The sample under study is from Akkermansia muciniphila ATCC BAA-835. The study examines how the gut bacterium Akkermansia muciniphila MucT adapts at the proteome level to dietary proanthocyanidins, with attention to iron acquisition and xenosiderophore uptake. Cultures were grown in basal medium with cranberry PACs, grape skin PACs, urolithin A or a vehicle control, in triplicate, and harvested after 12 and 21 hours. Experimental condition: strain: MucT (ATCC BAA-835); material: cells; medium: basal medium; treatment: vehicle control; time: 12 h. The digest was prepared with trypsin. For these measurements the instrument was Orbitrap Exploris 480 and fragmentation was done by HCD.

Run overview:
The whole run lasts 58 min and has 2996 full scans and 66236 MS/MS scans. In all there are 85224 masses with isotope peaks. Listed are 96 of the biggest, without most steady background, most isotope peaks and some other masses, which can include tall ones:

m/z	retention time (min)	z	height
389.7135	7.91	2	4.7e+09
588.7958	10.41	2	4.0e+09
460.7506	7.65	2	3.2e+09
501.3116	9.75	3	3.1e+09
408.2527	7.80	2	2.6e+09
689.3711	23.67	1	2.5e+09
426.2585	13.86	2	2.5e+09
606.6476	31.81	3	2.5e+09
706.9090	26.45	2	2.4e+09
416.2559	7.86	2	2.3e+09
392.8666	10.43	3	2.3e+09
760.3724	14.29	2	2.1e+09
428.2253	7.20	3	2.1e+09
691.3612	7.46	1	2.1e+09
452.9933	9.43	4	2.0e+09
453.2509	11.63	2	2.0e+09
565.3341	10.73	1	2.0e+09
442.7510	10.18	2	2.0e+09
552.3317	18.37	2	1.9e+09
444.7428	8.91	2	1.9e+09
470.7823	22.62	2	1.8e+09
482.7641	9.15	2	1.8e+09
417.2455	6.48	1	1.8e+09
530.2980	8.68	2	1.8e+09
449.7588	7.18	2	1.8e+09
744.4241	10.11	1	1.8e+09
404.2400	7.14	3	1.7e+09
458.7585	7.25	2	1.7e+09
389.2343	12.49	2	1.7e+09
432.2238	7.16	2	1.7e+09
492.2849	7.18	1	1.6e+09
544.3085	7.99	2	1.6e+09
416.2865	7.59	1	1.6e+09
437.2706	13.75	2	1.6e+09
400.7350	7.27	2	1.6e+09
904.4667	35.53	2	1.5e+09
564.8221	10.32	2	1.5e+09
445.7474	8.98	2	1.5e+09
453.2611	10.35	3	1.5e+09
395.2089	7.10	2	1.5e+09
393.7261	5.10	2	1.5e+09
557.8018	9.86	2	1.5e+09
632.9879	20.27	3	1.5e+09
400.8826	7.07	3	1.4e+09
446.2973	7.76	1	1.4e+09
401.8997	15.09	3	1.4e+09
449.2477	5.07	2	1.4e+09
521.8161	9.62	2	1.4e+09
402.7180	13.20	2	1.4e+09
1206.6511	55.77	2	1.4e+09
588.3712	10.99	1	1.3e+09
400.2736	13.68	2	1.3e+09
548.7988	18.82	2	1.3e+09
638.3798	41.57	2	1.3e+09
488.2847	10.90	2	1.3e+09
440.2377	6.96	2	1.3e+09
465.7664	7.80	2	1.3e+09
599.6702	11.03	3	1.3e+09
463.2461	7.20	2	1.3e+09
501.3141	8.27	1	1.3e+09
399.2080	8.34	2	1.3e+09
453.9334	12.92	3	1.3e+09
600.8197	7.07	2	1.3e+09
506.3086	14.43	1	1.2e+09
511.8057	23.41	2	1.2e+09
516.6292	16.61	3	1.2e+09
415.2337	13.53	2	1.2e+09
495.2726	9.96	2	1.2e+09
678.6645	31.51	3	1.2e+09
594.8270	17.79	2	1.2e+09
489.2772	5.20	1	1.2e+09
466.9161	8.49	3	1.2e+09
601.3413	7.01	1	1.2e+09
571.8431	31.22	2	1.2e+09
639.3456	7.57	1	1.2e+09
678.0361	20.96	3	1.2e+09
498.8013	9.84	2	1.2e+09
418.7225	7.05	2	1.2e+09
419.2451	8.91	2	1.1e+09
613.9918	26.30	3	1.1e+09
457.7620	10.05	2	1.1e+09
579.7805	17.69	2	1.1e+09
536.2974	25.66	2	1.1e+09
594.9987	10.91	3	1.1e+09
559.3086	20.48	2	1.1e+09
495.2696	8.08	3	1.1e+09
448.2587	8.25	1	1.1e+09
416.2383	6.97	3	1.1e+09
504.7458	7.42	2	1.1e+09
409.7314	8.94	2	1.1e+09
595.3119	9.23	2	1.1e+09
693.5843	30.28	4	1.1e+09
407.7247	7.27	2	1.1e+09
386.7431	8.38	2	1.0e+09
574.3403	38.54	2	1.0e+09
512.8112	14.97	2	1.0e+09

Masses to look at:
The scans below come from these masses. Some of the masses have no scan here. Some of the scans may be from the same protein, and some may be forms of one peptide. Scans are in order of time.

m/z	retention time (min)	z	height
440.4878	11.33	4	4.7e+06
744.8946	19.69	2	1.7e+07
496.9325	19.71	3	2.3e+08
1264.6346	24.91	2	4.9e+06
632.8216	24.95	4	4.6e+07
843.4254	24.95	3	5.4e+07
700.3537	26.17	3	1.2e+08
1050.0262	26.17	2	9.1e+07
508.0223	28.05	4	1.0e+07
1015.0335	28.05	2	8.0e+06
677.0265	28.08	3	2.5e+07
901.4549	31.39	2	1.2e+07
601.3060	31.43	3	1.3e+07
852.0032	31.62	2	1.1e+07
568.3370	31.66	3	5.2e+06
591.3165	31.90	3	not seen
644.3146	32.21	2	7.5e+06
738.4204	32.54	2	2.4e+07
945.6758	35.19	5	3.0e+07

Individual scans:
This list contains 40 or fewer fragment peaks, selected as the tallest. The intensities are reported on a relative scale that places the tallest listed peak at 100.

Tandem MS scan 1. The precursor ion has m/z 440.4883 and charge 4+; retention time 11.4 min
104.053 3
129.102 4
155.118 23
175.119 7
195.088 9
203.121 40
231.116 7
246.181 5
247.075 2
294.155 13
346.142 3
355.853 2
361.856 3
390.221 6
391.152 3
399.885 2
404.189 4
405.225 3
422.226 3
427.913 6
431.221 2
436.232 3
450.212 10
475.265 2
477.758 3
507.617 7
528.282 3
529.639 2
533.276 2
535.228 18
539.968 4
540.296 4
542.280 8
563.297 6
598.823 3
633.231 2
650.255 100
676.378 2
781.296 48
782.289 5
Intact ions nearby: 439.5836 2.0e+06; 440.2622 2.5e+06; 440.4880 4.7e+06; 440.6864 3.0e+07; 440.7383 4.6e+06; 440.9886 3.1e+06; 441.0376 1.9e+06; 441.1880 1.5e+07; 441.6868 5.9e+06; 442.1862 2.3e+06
Candidate peptides:
  REGRPTEKEILTC(pam)R | uncertain, 40%
From: Polyribonucleotide nucleotidyltransferase (pnp, B2UNA9), if the peptide is right
Peak annotations:
| m/z | ion |
|---|---|
| 175.119 | y1 |
| 450.212 | y3 |
| 563.297 | y4 |
| 676.378 | y5 |
| 477.758 | b8++ |
| 542.280 | b9++ |
| 361.856 | b9+++ |
| 598.823 | b10++ |
| 533.276 | b9-H2O++ |
| 436.232 | precursor-NH3++++ |

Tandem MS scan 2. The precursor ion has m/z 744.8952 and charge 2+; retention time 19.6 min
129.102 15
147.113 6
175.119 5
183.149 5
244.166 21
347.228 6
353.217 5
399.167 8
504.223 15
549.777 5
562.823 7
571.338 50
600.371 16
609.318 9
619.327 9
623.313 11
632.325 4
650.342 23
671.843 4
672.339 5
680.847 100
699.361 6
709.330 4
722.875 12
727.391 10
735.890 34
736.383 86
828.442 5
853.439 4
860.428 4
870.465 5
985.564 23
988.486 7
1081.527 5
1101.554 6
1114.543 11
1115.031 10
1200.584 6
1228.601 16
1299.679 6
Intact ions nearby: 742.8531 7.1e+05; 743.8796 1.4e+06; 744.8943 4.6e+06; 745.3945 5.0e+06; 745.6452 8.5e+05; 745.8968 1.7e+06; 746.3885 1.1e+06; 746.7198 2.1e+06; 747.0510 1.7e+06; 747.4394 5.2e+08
Candidate peptides:
  MTDRPLRPMFPK | secure, 99%
From: Polyribonucleotide nucleotidyltransferase (pnp, B2UNA9)
Peak annotations:
| m/z | ion |
|---|---|
| 147.113 | y1 |
| 244.166 | y2 |
| 619.327 | y5 |
| 985.564 | y8 |
| 571.338 | y9++ |
| 504.223 | b4 |
| 870.465 | b7 |
| 549.777 | b9++ |
| 623.313 | b10++ |
| 671.843 | b11++ |
| 129.102 | y1-H2O |
| 562.823 | y9-NH3++ |
| 853.439 | b7-NH3 |
| 1081.527 | b9-NH3 |
| 1228.601 | b10-NH3 |
| 735.890 | precursor-H2O++ |
| 736.383 | precursor-NH3++ |
| 672.339 | b11++ M+1 |

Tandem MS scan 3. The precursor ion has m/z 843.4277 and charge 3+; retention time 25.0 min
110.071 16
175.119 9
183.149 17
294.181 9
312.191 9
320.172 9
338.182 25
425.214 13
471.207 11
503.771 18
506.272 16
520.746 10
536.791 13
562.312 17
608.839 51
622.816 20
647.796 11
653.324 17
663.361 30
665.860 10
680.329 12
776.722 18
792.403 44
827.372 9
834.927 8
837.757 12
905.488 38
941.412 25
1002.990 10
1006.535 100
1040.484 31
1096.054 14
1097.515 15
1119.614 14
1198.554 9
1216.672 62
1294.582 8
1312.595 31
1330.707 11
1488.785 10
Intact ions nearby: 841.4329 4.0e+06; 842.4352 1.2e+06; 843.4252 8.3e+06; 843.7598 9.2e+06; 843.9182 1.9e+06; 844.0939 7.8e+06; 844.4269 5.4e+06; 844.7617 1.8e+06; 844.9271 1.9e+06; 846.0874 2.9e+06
Candidate peptides:
  SIHSVEC(pam)NVGTNPITIETGKMAR | probable, 90%
From: Polyribonucleotide nucleotidyltransferase (pnp, B2UNA9)
Peak annotations:
| m/z | ion |
|---|---|
| 175.119 | y1 |
| 562.312 | y5 |
| 663.361 | y6 |
| 792.403 | y7 |
| 905.488 | y8 |
| 1006.535 | y9 |
| 503.771 | y9++ |
| 1119.614 | y10 |
| 1216.672 | y11 |
| 608.839 | y11++ |
| 1330.707 | y12 |
| 665.860 | y12++ |
| 1488.785 | y14 |
| 1002.990 | y18++ |
| 1096.054 | y20++ |
| 776.722 | y21+++ |
| 338.182 | b3 |
| 425.214 | b4 |
| 653.324 | b6 |
| 827.372 | b7 |
| 941.412 | b8 |
| 471.207 | b8++ |
| 1040.484 | b9 |
| 520.746 | b9++ |
| 1198.554 | b11 |
| 1312.595 | b12 |
| 320.172 | b3-H2O |
| 506.272 | b5-H2O |
| 1294.582 | b12-H2O |
| 647.796 | b12-H2O++ |
| 294.181 | int PIT-H2O |
| 312.191 | int PIT |
| 110.071 | imm H |

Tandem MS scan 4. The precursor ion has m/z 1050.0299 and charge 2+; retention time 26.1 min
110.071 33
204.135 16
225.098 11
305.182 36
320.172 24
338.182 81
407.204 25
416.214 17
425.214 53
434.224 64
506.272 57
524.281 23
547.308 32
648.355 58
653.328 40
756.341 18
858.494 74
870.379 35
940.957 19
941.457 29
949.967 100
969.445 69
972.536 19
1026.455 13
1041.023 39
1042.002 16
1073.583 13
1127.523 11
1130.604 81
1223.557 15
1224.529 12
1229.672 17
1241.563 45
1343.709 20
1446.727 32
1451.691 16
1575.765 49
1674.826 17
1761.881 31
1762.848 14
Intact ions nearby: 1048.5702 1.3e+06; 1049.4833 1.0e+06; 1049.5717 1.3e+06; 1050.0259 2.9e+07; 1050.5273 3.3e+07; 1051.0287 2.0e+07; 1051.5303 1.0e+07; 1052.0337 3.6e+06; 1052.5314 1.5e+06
Compared with scan 3, this peptide measures about 429.22 Da lighter. Shared peaks include that scan's b3, b4 and b6.
Candidate peptides:
  SIHSVECNVGTNPITIETGK | secure, 99%
From: Polyribonucleotide nucleotidyltransferase (pnp, B2UNA9)
Peak annotations:
| m/z | ion |
|---|---|
| 204.135 | y2 |
| 305.182 | y3 |
| 434.224 | y4 |
| 547.308 | y5 |
| 648.355 | y6 |
| 858.494 | y8 |
| 972.536 | y9 |
| 1073.583 | y10 |
| 1130.604 | y11 |
| 1229.672 | y12 |
| 1343.709 | y13 |
| 1446.727 | y14 |
| 1575.765 | y15 |
| 1674.826 | y16 |
| 1761.881 | y17 |
| 949.967 | y18++ |
| 338.182 | b3 |
| 425.214 | b4 |
| 524.281 | b5 |
| 653.328 | b6 |
| 756.341 | b7 |
| 870.379 | b8 |
| 969.445 | b9 |
| 1127.523 | b11 |
| 1241.563 | b12 |
| 1451.691 | b14 |
| 416.214 | y4-H2O |
| 940.957 | y18-H2O++ |
| 941.457 | y18-NH3++ |
| 320.172 | b3-H2O |
| 407.204 | b4-H2O |
| 506.272 | b5-H2O |
| 1223.557 | b12-H2O |
| 1224.529 | b12-NH3 |
| 1041.023 | precursor-H2O++ |
| 225.098 | int HS |
| 110.071 | imm H |

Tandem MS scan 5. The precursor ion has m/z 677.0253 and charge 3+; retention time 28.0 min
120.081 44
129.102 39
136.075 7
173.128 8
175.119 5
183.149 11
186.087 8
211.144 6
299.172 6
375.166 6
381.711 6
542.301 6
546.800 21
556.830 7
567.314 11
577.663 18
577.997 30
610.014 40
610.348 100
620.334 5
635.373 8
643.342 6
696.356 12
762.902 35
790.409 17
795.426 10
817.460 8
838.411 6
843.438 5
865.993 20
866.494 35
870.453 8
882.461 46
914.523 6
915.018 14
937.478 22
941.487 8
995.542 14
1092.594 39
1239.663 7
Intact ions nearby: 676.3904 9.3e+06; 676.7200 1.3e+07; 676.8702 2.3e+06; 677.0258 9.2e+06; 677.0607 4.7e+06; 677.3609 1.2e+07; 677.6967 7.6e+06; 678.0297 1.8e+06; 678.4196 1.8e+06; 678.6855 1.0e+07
Candidate peptides:
  VKEGQTFFPLSVEYKEK | secure, 99%
From: Polyribonucleotide nucleotidyltransferase (pnp, B2UNA9)
Peak annotations:
| m/z | ion |
|---|---|
| 567.314 | y4 |
| 696.356 | y5 |
| 795.426 | y6 |
| 882.461 | y7 |
| 995.542 | y8 |
| 1092.594 | y9 |
| 546.800 | y9++ |
| 1239.663 | y10 |
| 620.334 | y10++ |
| 643.342 | b6 |
| 790.409 | b7 |
| 937.478 | b8 |
| 129.102 | y1-H2O |
| 211.144 | b2-NH3 |
| 120.081 | imm F |
| 136.075 | imm Y |

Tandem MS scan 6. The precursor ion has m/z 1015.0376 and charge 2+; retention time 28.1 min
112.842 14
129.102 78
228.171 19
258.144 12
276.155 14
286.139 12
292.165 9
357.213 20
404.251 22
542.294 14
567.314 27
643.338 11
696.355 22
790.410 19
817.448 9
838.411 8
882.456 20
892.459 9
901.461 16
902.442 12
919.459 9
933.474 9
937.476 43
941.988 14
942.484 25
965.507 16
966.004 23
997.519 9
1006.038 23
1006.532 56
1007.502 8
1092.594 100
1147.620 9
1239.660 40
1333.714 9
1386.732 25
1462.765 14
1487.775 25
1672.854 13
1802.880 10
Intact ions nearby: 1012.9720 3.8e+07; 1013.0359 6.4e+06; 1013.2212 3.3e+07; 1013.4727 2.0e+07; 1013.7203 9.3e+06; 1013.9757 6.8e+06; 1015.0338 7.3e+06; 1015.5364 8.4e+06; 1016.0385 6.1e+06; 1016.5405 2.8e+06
The same neutral mass as scan 5, at another charge and at about the same time. Recurring here: that scan's b6, b7, b8, y4, y5, y7, y9 and y10.
Candidate peptides:
  VKEGQTFFPLSVEYKEK | secure, 99%
From: Polyribonucleotide nucleotidyltransferase (pnp, B2UNA9)
Peak annotations:
| m/z | ion |
|---|---|
| 276.155 | y2 |
| 404.251 | y3 |
| 567.314 | y4 |
| 696.355 | y5 |
| 882.456 | y7 |
| 1092.594 | y9 |
| 1239.660 | y10 |
| 1386.732 | y11 |
| 1487.775 | y12 |
| 1672.854 | y14 |
| 901.461 | y15++ |
| 965.507 | y16++ |
| 228.171 | b2 |
| 357.213 | b3 |
| 542.294 | b5 |
| 643.338 | b6 |
| 790.410 | b7 |
| 937.476 | b8 |
| 1147.620 | b10 |
| 1333.714 | b12 |
| 1462.765 | b13 |
| 941.988 | b16++ |
| 129.102 | y1-H2O |
| 258.144 | y2-H2O |
| 919.459 | b8-H2O |
| 933.474 | b16-NH3++ |
| 1006.038 | precursor-H2O++ |
| 1006.532 | precursor-NH3++ |
| 292.165 | int YK |
| 942.484 | b16++ M+1 |
| 966.004 | y16++ M+1 |

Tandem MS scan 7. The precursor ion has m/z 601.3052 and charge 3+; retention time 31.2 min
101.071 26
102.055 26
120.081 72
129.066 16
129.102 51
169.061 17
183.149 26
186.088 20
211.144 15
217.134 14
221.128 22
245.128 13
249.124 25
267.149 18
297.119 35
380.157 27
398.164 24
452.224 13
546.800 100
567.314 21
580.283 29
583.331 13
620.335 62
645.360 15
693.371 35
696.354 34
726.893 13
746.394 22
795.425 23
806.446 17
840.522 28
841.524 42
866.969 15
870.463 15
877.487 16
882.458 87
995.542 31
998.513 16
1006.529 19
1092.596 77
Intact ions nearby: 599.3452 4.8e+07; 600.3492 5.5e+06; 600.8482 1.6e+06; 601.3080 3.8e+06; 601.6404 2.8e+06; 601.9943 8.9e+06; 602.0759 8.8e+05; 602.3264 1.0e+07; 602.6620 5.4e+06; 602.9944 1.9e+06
Against scan 5, this peptide measures about 227.16 Da lighter. The peaks in common include that scan's y4, y5, y6, y7, y8, y9, y9++ and y10++.
Candidate peptides:
  EGQTFFPLSVEYKEK | secure, 99%
From: Polyribonucleotide nucleotidyltransferase (pnp, B2UNA9)
Peak annotations:
| m/z | ion |
|---|---|
| 567.314 | y4 |
| 696.354 | y5 |
| 795.425 | y6 |
| 882.458 | y7 |
| 995.542 | y8 |
| 1092.596 | y9 |
| 546.800 | y9++ |
| 620.335 | y10++ |
| 129.102 | y1-H2O |
| 169.061 | b2-H2O |
| 297.119 | b3-H2O |
| 398.164 | b4-H2O |
| 102.055 | a1 |
| 183.149 | int PL-CO |
| 186.088 | int GQ |
| 211.144 | int PL |
| 217.134 | int FP-CO |
| 221.128 | int TF-CO |
| 245.128 | int FP |
| 249.124 | int TF |
| 101.071 | imm Q |
| 120.081 | imm F |
Further peaks fit a co-eluting peptide: AGALDLEKEAILQNYR [z=3] - b2 129.066, y3 452.224, y4 580.283, y5 693.371, y7 877.487, b10 998.513, y8 1006.529

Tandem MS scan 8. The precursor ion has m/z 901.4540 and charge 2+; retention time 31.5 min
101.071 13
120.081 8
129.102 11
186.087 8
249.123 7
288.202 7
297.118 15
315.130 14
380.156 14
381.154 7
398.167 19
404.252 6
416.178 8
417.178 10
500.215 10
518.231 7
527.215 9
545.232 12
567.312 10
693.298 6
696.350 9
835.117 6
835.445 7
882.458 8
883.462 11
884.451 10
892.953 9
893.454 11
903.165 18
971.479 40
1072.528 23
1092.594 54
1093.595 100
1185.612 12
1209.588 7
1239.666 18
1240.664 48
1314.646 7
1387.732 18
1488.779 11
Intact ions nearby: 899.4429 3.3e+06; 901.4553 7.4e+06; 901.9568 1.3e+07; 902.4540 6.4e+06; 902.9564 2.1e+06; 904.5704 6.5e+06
Same neutral mass as scan 7, in a different charge state and at about the same time. Recurring here: scan 7's y4, y5, y7 and y9.
Candidate peptides:
  EGQTFFPLSVEYKEK | secure, 99%
From: Polyribonucleotide nucleotidyltransferase (pnp, B2UNA9)
Peak annotations:
| m/z | ion |
|---|---|
| 404.252 | y3 |
| 567.312 | y4 |
| 696.350 | y5 |
| 882.458 | y7 |
| 1092.594 | y9 |
| 1239.666 | y10 |
| 315.130 | b3 |
| 416.178 | b4 |
| 129.102 | y1-H2O |
| 297.118 | b3-H2O |
| 398.167 | b4-H2O |
| 545.232 | b5-H2O |
| 101.071 | imm Q |
| 120.081 | imm F |

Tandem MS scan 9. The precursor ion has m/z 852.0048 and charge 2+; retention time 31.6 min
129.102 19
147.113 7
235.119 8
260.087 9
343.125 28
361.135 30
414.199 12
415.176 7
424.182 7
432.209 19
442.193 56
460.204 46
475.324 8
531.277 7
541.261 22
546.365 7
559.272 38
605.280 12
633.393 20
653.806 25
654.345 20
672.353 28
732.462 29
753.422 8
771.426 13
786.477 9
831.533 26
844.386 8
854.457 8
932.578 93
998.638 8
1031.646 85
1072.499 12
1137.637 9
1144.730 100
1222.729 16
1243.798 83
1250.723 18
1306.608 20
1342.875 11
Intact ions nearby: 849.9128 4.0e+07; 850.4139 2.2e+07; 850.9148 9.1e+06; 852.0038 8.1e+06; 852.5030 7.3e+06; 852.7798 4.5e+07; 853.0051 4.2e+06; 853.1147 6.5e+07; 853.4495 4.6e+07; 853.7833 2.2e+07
Candidate peptides:
  SGDTVVLVTVVSATKVK | secure, 99%
From: Polyribonucleotide nucleotidyltransferase (pnp, B2UNA9)
Peak annotations:
| m/z | ion |
|---|---|
| 147.113 | y1 |
| 475.324 | y4 |
| 546.365 | y5 |
| 633.393 | y6 |
| 732.462 | y7 |
| 831.533 | y8 |
| 932.578 | y9 |
| 1031.646 | y10 |
| 1144.730 | y11 |
| 1243.798 | y12 |
| 1342.875 | y13 |
| 260.087 | b3 |
| 361.135 | b4 |
| 460.204 | b5 |
| 559.272 | b6 |
| 672.353 | b7 |
| 771.426 | b8 |
| 129.102 | y1-H2O |
| 343.125 | b4-H2O |
| 442.193 | b5-H2O |
| 541.261 | b6-H2O |
| 654.345 | b7-H2O |
| 854.457 | b9-H2O |
| 432.209 | a5 |
| 531.277 | a6 |
Further peaks fit a co-eluting peptide: QLRPVSIANGTIPHEVYSEFGGGK [z=3] - y8 844.386, y10 1072.499, b11 1137.637, b12 1250.723, y12 1306.608

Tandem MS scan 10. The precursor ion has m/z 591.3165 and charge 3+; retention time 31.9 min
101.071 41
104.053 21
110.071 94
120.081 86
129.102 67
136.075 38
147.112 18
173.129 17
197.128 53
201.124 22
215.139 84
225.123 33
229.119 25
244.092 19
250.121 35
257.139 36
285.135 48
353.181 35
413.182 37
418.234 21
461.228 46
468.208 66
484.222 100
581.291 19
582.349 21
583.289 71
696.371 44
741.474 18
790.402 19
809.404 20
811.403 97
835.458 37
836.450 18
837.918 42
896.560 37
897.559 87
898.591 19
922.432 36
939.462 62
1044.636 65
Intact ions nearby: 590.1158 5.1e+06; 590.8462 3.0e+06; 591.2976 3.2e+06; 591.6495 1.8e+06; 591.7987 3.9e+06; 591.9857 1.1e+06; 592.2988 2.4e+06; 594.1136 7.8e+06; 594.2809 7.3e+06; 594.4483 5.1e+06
Relative to scan 5, this peptide measures about 257.13 Da lighter. Shared peaks include that scan's b7. Shifted by that mass, divided by the ion's charge: that scan's y9 to 835.458 (y7 here), y9++ to 418.234 (y7++ here).
Candidate peptides:
  VKEGQTFFPLSVEYK | uncertain, 60%
From: Polyribonucleotide nucleotidyltransferase (pnp, B2UNA9), if the peptide is right
Peak annotations:
| m/z | ion |
|---|---|
| 147.112 | y1 |
| 835.458 | y7 |
| 418.234 | y7++ |
| 790.402 | b7 |
| 129.102 | y1-H2O |
| 101.071 | imm Q |
| 120.081 | imm F |
| 136.075 | imm Y |
Further peaks fit a co-eluting peptide: ELQDLVAYCK [z=2] - y2 250.121, y3 413.182, y4 484.222, y5 583.289, y6 696.371, y7 811.403, y8 939.462

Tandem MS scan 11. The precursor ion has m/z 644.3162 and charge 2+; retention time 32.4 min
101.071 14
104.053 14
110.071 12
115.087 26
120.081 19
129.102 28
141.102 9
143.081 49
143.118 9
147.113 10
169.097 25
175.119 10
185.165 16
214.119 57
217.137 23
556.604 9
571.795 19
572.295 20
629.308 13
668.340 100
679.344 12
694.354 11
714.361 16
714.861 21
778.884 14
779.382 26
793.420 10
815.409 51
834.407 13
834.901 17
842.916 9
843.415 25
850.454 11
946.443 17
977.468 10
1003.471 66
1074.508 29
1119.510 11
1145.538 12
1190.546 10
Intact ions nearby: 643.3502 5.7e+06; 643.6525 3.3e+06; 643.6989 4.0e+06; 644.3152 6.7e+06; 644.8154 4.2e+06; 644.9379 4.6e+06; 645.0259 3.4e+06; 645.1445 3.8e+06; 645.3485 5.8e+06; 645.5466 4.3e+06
Candidate peptides:
  AAAAGMFPGGYFK | secure, 99%
From: Polyribonucleotide nucleotidyltransferase (pnp, B2UNA9)
Peak annotations:
| m/z | ion |
|---|---|
| 147.113 | y1 |
| 668.340 | y6 |
| 815.409 | y7 |
| 946.443 | y8 |
| 1003.471 | y9 |
| 1074.508 | y10 |
| 1145.538 | y11 |
| 143.081 | b2 |
| 214.119 | b3 |
| 129.102 | y1-H2O |
| 115.087 | a2 |
| 104.053 | imm M |
| 120.081 | imm F |

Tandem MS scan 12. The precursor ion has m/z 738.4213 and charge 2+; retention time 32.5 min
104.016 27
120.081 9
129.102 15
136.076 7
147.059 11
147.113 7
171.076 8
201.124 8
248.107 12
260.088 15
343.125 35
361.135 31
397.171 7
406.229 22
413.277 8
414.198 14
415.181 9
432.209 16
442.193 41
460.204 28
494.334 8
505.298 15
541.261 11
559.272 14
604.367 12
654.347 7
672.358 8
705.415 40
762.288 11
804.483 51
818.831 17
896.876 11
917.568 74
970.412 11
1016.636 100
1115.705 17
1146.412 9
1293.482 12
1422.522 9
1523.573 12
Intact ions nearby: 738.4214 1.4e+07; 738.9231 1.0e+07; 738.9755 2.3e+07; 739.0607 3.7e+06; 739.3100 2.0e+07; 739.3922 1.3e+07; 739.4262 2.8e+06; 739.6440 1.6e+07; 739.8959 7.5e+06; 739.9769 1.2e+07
Relative to scan 9, the neutral mass is about 227.17 Da lighter. Shared peaks include scan 9's b3, b4, b5, b6, b7 and y1. Shifted by that mass: scan 9's y6 to 406.229 (y4 here), y7 to 505.298 (y5 here), y8 to 604.367 (y6 here), y9 to 705.415 (y7 here), y10 to 804.483 (y8 here).
Candidate peptides:
  SGDTVVLVTVVSATK | secure, 99%
From: Polyribonucleotide nucleotidyltransferase (pnp, B2UNA9)
Peak annotations:
| m/z | ion |
|---|---|
| 147.113 | y1 |
| 406.229 | y4 |
| 505.298 | y5 |
| 604.367 | y6 |
| 705.415 | y7 |
| 804.483 | y8 |
| 917.568 | y9 |
| 1016.636 | y10 |
| 1115.705 | y11 |
| 260.088 | b3 |
| 361.135 | b4 |
| 460.204 | b5 |
| 559.272 | b6 |
| 672.358 | b7 |
| 129.102 | y1-H2O |
| 343.125 | b4-H2O |
| 442.193 | b5-H2O |
| 541.261 | b6-H2O |
| 654.347 | b7-H2O |
| 432.209 | a5 |
| 201.124 | int TV |
| 413.277 | int TVVL |

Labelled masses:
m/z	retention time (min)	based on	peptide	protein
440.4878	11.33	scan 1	REGRPTEKEILTC(pam)R (only a guess)	pnp, if the peptide is right
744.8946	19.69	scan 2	MTDRPLRPMFPK	pnp
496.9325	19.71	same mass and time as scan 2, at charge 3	MTDRPLRPMFPK	pnp
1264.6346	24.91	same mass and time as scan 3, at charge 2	SIHSVEC(pam)NVGTNPITIETGKMAR	pnp
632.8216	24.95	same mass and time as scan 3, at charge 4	SIHSVEC(pam)NVGTNPITIETGKMAR	pnp
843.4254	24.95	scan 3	SIHSVEC(pam)NVGTNPITIETGKMAR	pnp
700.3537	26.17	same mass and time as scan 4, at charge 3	SIHSVECNVGTNPITIETGK	pnp
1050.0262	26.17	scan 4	SIHSVECNVGTNPITIETGK	pnp
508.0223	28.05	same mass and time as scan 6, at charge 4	VKEGQTFFPLSVEYKEK	pnp
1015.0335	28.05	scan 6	VKEGQTFFPLSVEYKEK	pnp
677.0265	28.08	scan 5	VKEGQTFFPLSVEYKEK	pnp
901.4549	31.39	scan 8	EGQTFFPLSVEYKEK	pnp
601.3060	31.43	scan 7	EGQTFFPLSVEYKEK	pnp
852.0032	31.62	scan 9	SGDTVVLVTVVSATKVK	pnp
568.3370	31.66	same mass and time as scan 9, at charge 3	SGDTVVLVTVVSATKVK	pnp
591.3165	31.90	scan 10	VKEGQTFFPLSVEYK (uncertain)	pnp, if the peptide is right
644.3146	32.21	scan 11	AAAAGMFPGGYFK	pnp
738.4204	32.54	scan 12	SGDTVVLVTVVSATK	pnp
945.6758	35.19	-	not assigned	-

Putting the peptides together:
- Scans 2, 3, 4, 5, 6, 7, 8, 9, 11 and 12: 8 peptides of Polyribonucleotide nucleotidyltransferase (pnp, B2UNA9). These scans cover residues 2-24, 34-78 and 93-104 of its 714 residues. Scans 1 and 10 may belong here too.